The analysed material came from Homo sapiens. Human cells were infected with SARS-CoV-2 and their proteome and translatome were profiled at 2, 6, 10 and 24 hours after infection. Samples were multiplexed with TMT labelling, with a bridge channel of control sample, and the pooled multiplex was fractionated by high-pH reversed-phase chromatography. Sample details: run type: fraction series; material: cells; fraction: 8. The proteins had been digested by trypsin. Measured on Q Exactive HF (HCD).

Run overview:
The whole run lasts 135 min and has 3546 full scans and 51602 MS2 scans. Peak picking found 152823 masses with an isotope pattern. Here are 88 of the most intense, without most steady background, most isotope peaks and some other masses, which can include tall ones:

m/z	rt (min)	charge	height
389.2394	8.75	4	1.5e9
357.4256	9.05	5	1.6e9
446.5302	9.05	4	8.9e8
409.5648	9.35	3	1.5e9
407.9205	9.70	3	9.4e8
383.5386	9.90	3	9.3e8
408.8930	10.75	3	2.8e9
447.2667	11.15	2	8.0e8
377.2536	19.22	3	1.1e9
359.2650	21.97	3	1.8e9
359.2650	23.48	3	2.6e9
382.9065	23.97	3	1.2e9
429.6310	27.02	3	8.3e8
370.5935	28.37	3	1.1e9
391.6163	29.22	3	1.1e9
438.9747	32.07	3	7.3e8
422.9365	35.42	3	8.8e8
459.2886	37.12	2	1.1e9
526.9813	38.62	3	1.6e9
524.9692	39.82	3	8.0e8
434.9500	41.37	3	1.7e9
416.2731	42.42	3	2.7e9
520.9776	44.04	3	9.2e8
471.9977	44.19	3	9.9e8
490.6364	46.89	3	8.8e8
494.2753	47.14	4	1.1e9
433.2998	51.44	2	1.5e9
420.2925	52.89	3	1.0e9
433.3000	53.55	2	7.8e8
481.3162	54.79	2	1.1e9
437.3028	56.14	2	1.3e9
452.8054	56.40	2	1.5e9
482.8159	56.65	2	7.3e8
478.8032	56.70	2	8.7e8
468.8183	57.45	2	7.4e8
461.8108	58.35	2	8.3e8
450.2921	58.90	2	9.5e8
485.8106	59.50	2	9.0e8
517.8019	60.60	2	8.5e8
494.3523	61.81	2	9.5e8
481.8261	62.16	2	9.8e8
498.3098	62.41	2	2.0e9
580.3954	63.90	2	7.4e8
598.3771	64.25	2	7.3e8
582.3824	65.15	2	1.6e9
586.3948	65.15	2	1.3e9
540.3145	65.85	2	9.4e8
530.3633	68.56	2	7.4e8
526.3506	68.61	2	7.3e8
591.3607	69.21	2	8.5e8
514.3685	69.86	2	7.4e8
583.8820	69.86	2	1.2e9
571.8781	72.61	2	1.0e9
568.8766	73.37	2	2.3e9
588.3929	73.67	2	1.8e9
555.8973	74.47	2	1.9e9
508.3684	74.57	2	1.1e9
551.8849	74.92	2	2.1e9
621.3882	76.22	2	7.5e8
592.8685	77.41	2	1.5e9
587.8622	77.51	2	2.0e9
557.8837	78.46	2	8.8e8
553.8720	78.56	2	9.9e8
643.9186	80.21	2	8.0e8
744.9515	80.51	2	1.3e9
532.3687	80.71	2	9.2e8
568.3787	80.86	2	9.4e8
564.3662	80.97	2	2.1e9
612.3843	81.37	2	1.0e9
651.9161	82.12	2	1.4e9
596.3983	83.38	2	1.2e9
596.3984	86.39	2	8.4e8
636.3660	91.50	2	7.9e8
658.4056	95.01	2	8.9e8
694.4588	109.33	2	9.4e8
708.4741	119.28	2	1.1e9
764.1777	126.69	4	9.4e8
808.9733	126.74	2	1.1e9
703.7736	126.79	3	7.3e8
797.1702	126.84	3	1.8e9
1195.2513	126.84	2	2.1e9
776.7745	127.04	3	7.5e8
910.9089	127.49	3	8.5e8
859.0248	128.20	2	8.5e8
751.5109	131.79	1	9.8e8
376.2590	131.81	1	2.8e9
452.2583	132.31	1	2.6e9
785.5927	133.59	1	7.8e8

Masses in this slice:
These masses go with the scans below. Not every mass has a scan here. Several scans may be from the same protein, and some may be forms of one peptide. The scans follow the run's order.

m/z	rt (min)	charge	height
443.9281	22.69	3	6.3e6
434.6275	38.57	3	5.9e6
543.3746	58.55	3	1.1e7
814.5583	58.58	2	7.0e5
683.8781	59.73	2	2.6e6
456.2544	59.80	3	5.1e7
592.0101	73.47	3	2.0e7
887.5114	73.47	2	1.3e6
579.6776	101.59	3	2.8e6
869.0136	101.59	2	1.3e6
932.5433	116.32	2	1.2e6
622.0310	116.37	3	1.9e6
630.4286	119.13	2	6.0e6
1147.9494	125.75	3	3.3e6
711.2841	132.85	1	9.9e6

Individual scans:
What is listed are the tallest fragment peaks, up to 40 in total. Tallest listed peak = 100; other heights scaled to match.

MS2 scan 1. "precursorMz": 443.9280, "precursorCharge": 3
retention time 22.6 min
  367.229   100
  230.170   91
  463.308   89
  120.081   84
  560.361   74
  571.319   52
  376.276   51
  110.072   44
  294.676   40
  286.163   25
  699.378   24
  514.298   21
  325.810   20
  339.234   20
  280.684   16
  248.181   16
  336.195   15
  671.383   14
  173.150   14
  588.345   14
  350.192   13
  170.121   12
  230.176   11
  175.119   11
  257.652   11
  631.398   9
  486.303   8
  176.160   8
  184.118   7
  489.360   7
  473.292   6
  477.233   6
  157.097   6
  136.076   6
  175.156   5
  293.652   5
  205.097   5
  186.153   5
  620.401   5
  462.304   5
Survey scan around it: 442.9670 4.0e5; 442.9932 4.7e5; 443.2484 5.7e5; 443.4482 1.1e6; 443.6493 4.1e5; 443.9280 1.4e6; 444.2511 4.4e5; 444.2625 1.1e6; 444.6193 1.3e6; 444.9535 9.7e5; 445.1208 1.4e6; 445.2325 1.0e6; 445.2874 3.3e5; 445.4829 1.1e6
Peak identities:
| m/z | ion |
|---|---|
| 376.276 | y1 +K[+229.1629] |
| 463.308 | y2 +S |
| 560.361 | y3 +P |
| 280.684 | y3(2+) |
| 631.398 | y4 +A |
| 367.229 | b1 +[+229.1629]-H |
| 184.118 | b1(2+) |
| 514.298 | b2 +F |
| 257.652 | b2(2+) |
| 571.319 | b3 +G |
| 286.163 | b3(2+) |
| 699.378 | b4 +Q |
| 350.192 | b4(2+) |
| 339.234 | a1 |
| 486.303 | a2 |
| 671.383 | a4 |
| 205.097 | internal-FG |
| 110.072 | immonium H |
| 120.081 | immonium F |
| 230.170 | whole tag |
Peptide matches:
1. [+229.1629]-HFGQAPSK[+229.1629]	very high, 99%
From: Regulation of nuclear pre-mRNA domain-containing protein 2 (RPRD2, Q5VT52)

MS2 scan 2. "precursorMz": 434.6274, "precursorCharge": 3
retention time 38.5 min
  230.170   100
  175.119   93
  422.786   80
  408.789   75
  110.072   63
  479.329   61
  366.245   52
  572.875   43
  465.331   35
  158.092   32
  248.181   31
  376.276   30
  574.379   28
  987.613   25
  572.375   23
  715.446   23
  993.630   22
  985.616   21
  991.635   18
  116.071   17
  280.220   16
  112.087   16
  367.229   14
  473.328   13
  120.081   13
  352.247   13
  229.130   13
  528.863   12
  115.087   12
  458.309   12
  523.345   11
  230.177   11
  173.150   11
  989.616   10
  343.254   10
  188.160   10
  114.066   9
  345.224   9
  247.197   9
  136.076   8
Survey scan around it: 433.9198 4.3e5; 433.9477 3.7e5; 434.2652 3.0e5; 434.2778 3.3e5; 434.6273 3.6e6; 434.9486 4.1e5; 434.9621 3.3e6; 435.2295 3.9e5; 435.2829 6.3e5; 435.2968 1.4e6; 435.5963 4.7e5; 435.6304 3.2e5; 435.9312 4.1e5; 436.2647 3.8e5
Peak identities:
| m/z | ion |
|---|---|
| 175.119 | y1 +R |
| 345.224 | y3 +VA |
| 458.309 | y4 +L |
| 715.446 | y7 +GSL |
| 366.245 | b3(2+) +[+229.1629]-K[+229.1629]GS |
| 422.786 | b4(2+) +L |
| 479.329 | b5(2+) +L |
| 528.863 | b6(2+) +V |
| 158.092 | y1-NH3 |
| 229.130 | y2-NH3 |
| 112.087 | immonium R-NH3 |
| 230.170 | whole tag |
Peptide matches:
1. [+229.1629]-K[+229.1629]GSLLVAR	very high, 99%
From: V-type proton ATPase subunit S1 (ATP6AP1, Q15904)

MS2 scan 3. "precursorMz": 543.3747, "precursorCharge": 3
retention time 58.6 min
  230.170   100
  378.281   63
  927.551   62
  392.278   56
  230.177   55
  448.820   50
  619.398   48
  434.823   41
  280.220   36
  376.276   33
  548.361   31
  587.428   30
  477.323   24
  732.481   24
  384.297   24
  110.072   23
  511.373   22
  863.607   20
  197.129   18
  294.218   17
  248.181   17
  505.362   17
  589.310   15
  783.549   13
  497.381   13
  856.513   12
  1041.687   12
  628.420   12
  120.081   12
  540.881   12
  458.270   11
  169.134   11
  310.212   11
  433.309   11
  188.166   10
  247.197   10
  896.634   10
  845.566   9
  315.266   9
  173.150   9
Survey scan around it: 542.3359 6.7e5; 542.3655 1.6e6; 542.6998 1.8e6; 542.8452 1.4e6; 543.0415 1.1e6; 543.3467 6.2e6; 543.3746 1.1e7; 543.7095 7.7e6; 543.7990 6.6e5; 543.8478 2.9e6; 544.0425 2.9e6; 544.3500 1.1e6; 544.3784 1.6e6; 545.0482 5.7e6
Peak identities:
| m/z | ion |
|---|---|
| 376.276 | y1 +K[+229.1629] |
| 477.323 | y2 +T |
| 548.361 | y3 +A |
| 619.398 | y4 +A |
| 732.481 | y5 +I |
| 845.566 | y6 +I |
| 1041.687 | y8 +PV |
| 587.428 | b1 +[+229.1629]-K[+229.1629] |
| 294.218 | b1(2+) |
| 783.549 | b3 +PV |
| 392.278 | b3(2+) |
| 896.634 | b4 +I |
| 448.820 | b4(2+) |
| 505.362 | b5(2+) +I |
| 540.881 | b6(2+) +A |
| 310.212 | internal-PVI |
| 230.170 | whole tag |
Peptide matches:
1. [+229.1629]-K[+229.1629]PVIIAATK[+229.1629]	very high, 99%
From: Rho GTPase-activating protein 5 (ARHGAP5, Q13017)

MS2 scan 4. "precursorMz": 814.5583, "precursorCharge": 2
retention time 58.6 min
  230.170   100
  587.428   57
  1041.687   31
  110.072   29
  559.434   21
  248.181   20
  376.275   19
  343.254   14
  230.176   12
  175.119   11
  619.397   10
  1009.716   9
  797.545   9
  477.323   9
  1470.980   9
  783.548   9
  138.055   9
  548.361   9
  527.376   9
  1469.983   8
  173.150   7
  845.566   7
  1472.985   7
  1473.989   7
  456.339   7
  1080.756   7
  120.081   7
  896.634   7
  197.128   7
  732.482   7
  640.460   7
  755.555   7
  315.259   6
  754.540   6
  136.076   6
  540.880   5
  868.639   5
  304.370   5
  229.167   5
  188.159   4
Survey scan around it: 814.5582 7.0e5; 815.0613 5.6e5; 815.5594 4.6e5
The same neutral mass as scan 3, at another charge and at about the same time. Recurring here: that scan's b6(2+), y1, y2, y3, y4, y5, y6 and y8.
Peak identities:
| m/z | ion |
|---|---|
| 376.275 | y1 +K[+229.1629] |
| 477.323 | y2 +T |
| 548.361 | y3 +A |
| 619.397 | y4 +A |
| 732.482 | y5 +I |
| 845.566 | y6 +I |
| 1041.687 | y8 +PV |
| 587.428 | b1 +[+229.1629]-K[+229.1629] |
| 783.548 | b3 +PV |
| 896.634 | b4 +I |
| 1009.716 | b5 +I |
| 1080.756 | b6 +A |
| 540.880 | b6(2+) |
| 559.434 | a1 |
| 755.555 | a3 |
| 868.639 | a4 |
| 197.128 | internal-PV |
| 230.170 | whole tag |
Peptide matches:
1. [+229.1629]-K[+229.1629]PVIIAATK[+229.1629]	very high, 99%
From: Rho GTPase-activating protein 5 (ARHGAP5, Q13017)

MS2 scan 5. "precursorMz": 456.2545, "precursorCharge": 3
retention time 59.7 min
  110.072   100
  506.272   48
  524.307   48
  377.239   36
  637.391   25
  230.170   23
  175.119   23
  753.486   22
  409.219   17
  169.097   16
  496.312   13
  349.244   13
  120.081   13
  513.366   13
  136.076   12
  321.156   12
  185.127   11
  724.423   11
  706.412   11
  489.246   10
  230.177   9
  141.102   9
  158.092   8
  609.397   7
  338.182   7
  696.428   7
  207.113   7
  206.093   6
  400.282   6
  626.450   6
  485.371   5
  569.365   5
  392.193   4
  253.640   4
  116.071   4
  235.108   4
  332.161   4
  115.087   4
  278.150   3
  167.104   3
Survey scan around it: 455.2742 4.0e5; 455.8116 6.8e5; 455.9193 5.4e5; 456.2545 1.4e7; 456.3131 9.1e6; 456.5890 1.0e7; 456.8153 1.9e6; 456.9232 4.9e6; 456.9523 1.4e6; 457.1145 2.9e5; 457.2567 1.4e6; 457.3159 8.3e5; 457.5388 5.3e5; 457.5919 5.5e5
Peak identities:
| m/z | ion |
|---|---|
| 175.119 | y1 +R |
| 338.182 | y2 +Y |
| 409.219 | y3 +A |
| 506.272 | y4 +P |
| 253.640 | y4(2+) |
| 377.239 | b1 +[+229.1629]-F |
| 524.307 | b2 +F |
| 637.391 | b3 +L |
| 724.423 | b4 +S |
| 158.092 | y1-NH3 |
| 321.156 | y2-NH3 |
| 392.193 | y3-NH3 |
| 489.246 | y4-NH3 |
| 706.412 | b4-H2O |
| 349.244 | a1 |
| 496.312 | a2 |
| 609.397 | a3 |
| 696.428 | a4 |
| 141.102 | internal-PA-CO |
| 169.097 | internal-PA |
| 207.113 | internal-AY-CO |
| 235.108 | internal-AY |
| 332.161 | internal-PAY |
| 110.072 | immonium H |
| 120.081 | immonium F |
| 136.076 | immonium Y |
| 230.170 | whole tag |
Peptide matches:
1. [+229.1629]-FFLSHPAYR	very high, 99%
From: Dynamin-2 (DNM2, P50570) (or a close relative)

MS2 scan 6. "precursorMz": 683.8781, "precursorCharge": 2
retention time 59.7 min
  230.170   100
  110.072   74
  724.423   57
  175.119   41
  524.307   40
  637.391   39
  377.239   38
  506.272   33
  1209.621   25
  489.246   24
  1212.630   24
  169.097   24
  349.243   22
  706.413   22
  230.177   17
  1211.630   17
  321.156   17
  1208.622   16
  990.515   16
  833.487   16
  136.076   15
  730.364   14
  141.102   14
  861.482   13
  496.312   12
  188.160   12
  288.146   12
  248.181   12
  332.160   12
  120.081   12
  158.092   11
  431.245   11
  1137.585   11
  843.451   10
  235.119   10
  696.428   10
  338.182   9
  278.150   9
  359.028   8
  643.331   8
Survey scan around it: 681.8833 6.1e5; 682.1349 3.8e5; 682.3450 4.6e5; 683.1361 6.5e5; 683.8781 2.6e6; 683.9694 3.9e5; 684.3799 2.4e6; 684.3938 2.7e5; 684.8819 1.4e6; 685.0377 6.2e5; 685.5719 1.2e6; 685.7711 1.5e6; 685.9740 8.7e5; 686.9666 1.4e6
The same neutral mass as scan 5, at another charge and at about the same time. The peaks in common include scan 5's b1, b2, b3, b4, y1, y2 and y4.
Peak identities:
| m/z | ion |
|---|---|
| 175.119 | y1 +R |
| 338.182 | y2 +Y |
| 506.272 | y4 +PA |
| 643.331 | y5 +H |
| 730.364 | y6 +S |
| 843.451 | y7 +L |
| 990.515 | y8 +F |
| 377.239 | b1 +[+229.1629]-F |
| 524.307 | b2 +F |
| 637.391 | b3 +L |
| 724.423 | b4 +S |
| 861.482 | b5 +H |
| 431.245 | b5(2+) |
| 158.092 | y1-NH3 |
| 321.156 | y2-NH3 |
| 489.246 | y4-NH3 |
| 706.413 | b4-H2O |
| 349.243 | a1 |
| 496.312 | a2 |
| 696.428 | a4 |
| 833.487 | a5 |
| 141.102 | internal-PA-CO |
| 169.097 | internal-PA |
| 235.119 | internal-HP |
| 332.160 | internal-PAY |
| 110.072 | immonium H |
| 120.081 | immonium F |
| 136.076 | immonium Y |
| 230.170 | whole tag |
Peptide matches:
1. [+229.1629]-FFLSHPAYR	very high, 99%
From: Dynamin-2 (DNM2, P50570) (or a close relative)

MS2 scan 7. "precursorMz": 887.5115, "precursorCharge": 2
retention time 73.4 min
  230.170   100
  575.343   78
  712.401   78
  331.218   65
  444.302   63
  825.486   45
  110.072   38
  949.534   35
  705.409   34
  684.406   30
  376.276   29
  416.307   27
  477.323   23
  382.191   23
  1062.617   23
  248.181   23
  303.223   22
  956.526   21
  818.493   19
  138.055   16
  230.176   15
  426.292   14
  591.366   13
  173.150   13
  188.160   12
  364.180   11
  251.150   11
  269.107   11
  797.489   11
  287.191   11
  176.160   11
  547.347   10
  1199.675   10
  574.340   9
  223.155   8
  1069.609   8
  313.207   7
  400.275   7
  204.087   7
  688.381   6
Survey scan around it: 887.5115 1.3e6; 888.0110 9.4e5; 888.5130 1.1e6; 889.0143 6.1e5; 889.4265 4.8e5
Peak identities:
| m/z | ion |
|---|---|
| 376.276 | y1 +K[+229.1629] |
| 477.323 | y2 +T |
| 591.366 | y3 +N |
| 705.409 | y4 +N |
| 818.493 | y5 +I |
| 949.534 | y6 +M |
| 1062.617 | y7 +L |
| 1199.675 | y8 +H |
| 331.218 | b1 +[+229.1629]-T |
| 444.302 | b2 +I |
| 575.343 | b3 +M |
| 712.401 | b4 +H |
| 825.486 | b5 +L |
| 956.526 | b6 +M |
| 1069.609 | b7 +I |
| 574.340 | y3-NH3 |
| 688.381 | y4-NH3 |
| 426.292 | b2-H2O |
| 303.223 | a1 |
| 416.307 | a2 |
| 547.347 | a3 |
| 684.406 | a4 |
| 797.489 | a5 |
| 223.155 | internal-HL-CO |
| 251.150 | internal-HL |
| 269.107 | internal-MH |
| 382.191 | internal-IMH |
| 110.072 | immonium H |
| 230.170 | whole tag |
Peptide matches:
1. [+229.1629]-TIMHLMINNTK[+229.1629]	very high, 99%
From: Dynamin-2 (DNM2, P50570) (or a close relative)

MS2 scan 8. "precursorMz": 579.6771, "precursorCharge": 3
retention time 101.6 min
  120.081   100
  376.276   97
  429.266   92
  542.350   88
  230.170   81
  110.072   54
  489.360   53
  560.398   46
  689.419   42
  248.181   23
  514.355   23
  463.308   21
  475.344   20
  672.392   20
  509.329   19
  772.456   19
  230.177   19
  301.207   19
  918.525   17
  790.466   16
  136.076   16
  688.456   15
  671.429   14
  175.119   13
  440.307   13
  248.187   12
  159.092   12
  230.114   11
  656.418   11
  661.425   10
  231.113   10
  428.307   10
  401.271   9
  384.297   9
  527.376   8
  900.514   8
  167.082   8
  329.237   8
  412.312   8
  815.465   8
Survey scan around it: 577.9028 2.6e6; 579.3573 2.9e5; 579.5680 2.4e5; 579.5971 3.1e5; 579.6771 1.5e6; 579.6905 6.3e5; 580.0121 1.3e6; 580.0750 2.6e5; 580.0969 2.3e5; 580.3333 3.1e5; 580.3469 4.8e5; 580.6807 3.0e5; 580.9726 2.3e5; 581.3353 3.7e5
Peak identities:
| m/z | ion |
|---|---|
| 376.276 | y1 +K[+229.1629] |
| 489.360 | y2 +L |
| 560.398 | y3 +A |
| 688.456 | y4 +Q |
| 301.207 | b1 +[+229.1629]-A |
| 429.266 | b2 +Q |
| 542.350 | b3 +I |
| 689.419 | b4 +F |
| 790.466 | b5 +T |
| 918.525 | b6 +Q |
| 671.429 | y4-NH3 |
| 672.392 | b4-NH3 |
| 772.456 | b5-H2O |
| 900.514 | b6-H2O |
| 401.271 | a2 |
| 514.355 | a3 |
| 661.425 | a4 |
| 230.114 | internal-TQ |
| 120.081 | immonium F |
| 230.170 | whole tag |
Peptide matches:
1. [+229.1629]-AQIFTQMQALK[+229.1629]	very high, 99%
From: DNA-directed RNA polymerase III subunit RPC2 (POLR3B, Q9NW08)

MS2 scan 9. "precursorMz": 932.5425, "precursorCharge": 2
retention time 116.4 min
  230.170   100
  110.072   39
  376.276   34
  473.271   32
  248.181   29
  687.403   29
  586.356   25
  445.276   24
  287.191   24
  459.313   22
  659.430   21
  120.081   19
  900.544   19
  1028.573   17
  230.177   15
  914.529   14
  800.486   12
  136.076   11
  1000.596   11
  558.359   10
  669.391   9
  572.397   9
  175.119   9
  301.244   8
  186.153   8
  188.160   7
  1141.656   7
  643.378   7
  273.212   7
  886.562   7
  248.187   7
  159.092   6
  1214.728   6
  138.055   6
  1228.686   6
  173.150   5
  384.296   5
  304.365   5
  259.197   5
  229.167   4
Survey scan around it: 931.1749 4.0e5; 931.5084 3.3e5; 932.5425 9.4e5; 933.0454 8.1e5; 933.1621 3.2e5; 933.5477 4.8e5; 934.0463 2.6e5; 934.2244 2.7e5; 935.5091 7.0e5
Peak identities:
| m/z | ion |
|---|---|
| 376.276 | y1 +K[+229.1629] |
| 287.191 | b1 +[+229.1629]-G |
| 473.271 | b2 +W |
| 586.356 | b3 +L |
| 687.403 | b4 +T |
| 800.486 | b5 +I |
| 914.529 | b6 +N |
| 1028.573 | b7 +N |
| 1141.656 | b8 +I |
| 1228.686 | b9 +S |
| 459.313 | y2-CH4SO |
| 572.397 | y3-CH4SO |
| 659.430 | y4-CH4SO |
| 886.562 | y6-CH4SO |
| 1000.596 | y7-CH4SO |
| 1214.728 | y9-CH4SO |
| 669.391 | b4-H2O |
| 259.197 | a1 |
| 445.276 | a2 |
| 558.359 | a3 |
| 900.544 | precursor-CH4SO(2+) |
| 159.092 | immonium W |
| 230.170 | whole tag |
Peptide matches:
1. [+229.1629]-GWLTINNISLM[+15.9949]K[+229.1629]	very high, 99%
From: Dynamin-2 (DNM2, P50570)

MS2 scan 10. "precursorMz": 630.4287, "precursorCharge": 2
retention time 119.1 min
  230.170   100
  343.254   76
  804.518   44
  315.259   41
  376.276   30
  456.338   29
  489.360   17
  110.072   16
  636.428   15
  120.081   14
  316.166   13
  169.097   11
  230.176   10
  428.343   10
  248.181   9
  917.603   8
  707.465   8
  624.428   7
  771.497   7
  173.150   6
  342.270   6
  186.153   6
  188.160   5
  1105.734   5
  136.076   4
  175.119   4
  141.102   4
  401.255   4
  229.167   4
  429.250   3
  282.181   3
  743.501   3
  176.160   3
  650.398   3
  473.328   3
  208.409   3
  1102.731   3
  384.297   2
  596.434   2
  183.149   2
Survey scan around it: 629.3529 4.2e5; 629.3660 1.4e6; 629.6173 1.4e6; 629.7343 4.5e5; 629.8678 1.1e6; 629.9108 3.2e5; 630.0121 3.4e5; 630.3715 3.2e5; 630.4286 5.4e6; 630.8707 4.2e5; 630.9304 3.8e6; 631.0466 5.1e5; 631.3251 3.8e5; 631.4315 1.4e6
Peak identities:
| m/z | ion |
|---|---|
| 376.276 | y1 +K[+229.1629] |
| 489.360 | y2 +L |
| 636.428 | y3 +F |
| 707.465 | y4 +A |
| 804.518 | y5 +P |
| 917.603 | y6 +L |
| 343.254 | b1 +[+229.1629]-L |
| 456.338 | b2 +L |
| 624.428 | b4 +PA |
| 771.497 | b5 +F |
| 315.259 | a1 |
| 428.343 | a2 |
| 596.434 | a4 |
| 743.501 | a5 |
| 141.102 | internal-PA-CO |
| 169.097 | internal-PA |
| 282.181 | internal-LPA |
| 316.166 | internal-PAF |
| 429.250 | internal-LPAF |
| 120.081 | immonium F |
| 230.170 | whole tag |
Peptide matches:
1. [+229.1629]-LLPAFLK[+229.1629]	very high, 99%
From: DNA-directed RNA polymerase III subunit RPC2 (POLR3B, Q9NW08)

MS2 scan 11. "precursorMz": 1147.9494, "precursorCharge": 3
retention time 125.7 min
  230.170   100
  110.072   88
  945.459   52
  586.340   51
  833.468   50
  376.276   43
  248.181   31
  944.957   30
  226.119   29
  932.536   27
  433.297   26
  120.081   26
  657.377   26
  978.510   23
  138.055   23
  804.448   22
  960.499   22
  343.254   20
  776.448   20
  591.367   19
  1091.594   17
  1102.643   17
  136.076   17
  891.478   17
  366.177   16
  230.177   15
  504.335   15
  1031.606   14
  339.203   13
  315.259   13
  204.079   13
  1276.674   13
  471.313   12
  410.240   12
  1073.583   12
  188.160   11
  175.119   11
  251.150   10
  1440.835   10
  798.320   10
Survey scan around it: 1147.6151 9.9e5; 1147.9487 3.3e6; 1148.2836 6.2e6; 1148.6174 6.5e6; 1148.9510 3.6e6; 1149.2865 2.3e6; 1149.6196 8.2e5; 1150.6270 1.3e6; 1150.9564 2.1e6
Peak identities:
| m/z | ion |
|---|---|
| 376.276 | y1 +K[+229.1629] |
| 433.297 | y2 +G |
| 504.335 | y3 +A |
| 591.367 | y4 +S |
| 776.448 | y6 +GQ |
| 833.468 | y7 +G |
| 932.536 | y8 +V |
| 1031.606 | y9 +V |
| 1102.643 | y10 +A |
| 1440.835 | y13 +PQI |
| 343.254 | b1 +[+229.1629]-L |
| 471.313 | b2 +Q |
| 586.340 | b3 +D |
| 657.377 | b4 +A |
| 804.448 | b5 +F |
| 891.478 | b6 +S |
| 978.510 | b7 +S |
| 1091.594 | b8 +I |
| 1276.674 | b10 +GQ |
| 944.957 | b15(2+) |
| 960.499 | b7-H2O |
| 1073.583 | b8-H2O |
| 315.259 | a1 |
| 226.119 | internal-PQ |
| 251.150 | internal-HL |
| 339.203 | internal-LPQ |
| 366.177 | internal-HLD |
| 410.240 | internal-PQIA |
| 110.072 | immonium H |
| 120.081 | immonium F |
| 230.170 | whole tag |
| 945.459 | b15(2+) isotope |
Peptide matches:
1. [+229.1629]-LQDAFSSIGQSC[+57.0215]HLDLPQIAVVGGQSAGK[+229.1629]	very high, 99%
From: Dynamin-2 (DNM2, P50570)

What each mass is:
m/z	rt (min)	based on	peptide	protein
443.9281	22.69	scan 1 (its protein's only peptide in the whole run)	[+229.1629]-HFGQAPSK[+229.1629]	RPRD2 (rests on one peptide)
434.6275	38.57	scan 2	[+229.1629]-K[+229.1629]GSLLVAR	ATP6AP1
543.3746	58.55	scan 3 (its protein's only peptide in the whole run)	[+229.1629]-K[+229.1629]PVIIAATK[+229.1629]	ARHGAP5 (rests on one peptide)
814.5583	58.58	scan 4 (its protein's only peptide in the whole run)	[+229.1629]-K[+229.1629]PVIIAATK[+229.1629]	ARHGAP5 (rests on one peptide)
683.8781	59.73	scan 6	[+229.1629]-FFLSHPAYR	DNM2 (or a close relative)
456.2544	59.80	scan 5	[+229.1629]-FFLSHPAYR	DNM2 (or a close relative)
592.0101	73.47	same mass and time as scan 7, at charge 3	[+229.1629]-TIMHLMINNTK[+229.1629]	DNM2 (or a close relative)
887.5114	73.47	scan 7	[+229.1629]-TIMHLMINNTK[+229.1629]	DNM2 (or a close relative)
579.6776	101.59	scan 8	[+229.1629]-AQIFTQMQALK[+229.1629]	POLR3B
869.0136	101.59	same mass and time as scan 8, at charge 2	[+229.1629]-AQIFTQMQALK[+229.1629]	POLR3B
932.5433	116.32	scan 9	[+229.1629]-GWLTINNISLM[+15.9949]K[+229.1629]	DNM2
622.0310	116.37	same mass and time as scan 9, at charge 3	[+229.1629]-GWLTINNISLM[+15.9949]K[+229.1629]	DNM2
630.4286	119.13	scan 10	[+229.1629]-LLPAFLK[+229.1629]	POLR3B
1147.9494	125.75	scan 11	[+229.1629]-LQDAFSSIGQSC[+57.0215]HLDLPQIAVVGGQSAGK[+229.1629]	DNM2
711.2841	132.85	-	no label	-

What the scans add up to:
- Scans 5, 6, 7, 9 and 11: 4 peptides of Dynamin-2 (DNM2, P50570). These scans cover residues 16-44, 258-266, 524-535 and 678-688 of its 870 residues. 2 of the peptides could also come from a close relative.
- Scans 8 and 10: 2 peptides of DNA-directed RNA polymerase III subunit RPC2 (POLR3B, Q9NW08). These scans cover residues 29-35 and 275-285 of its 1133 residues.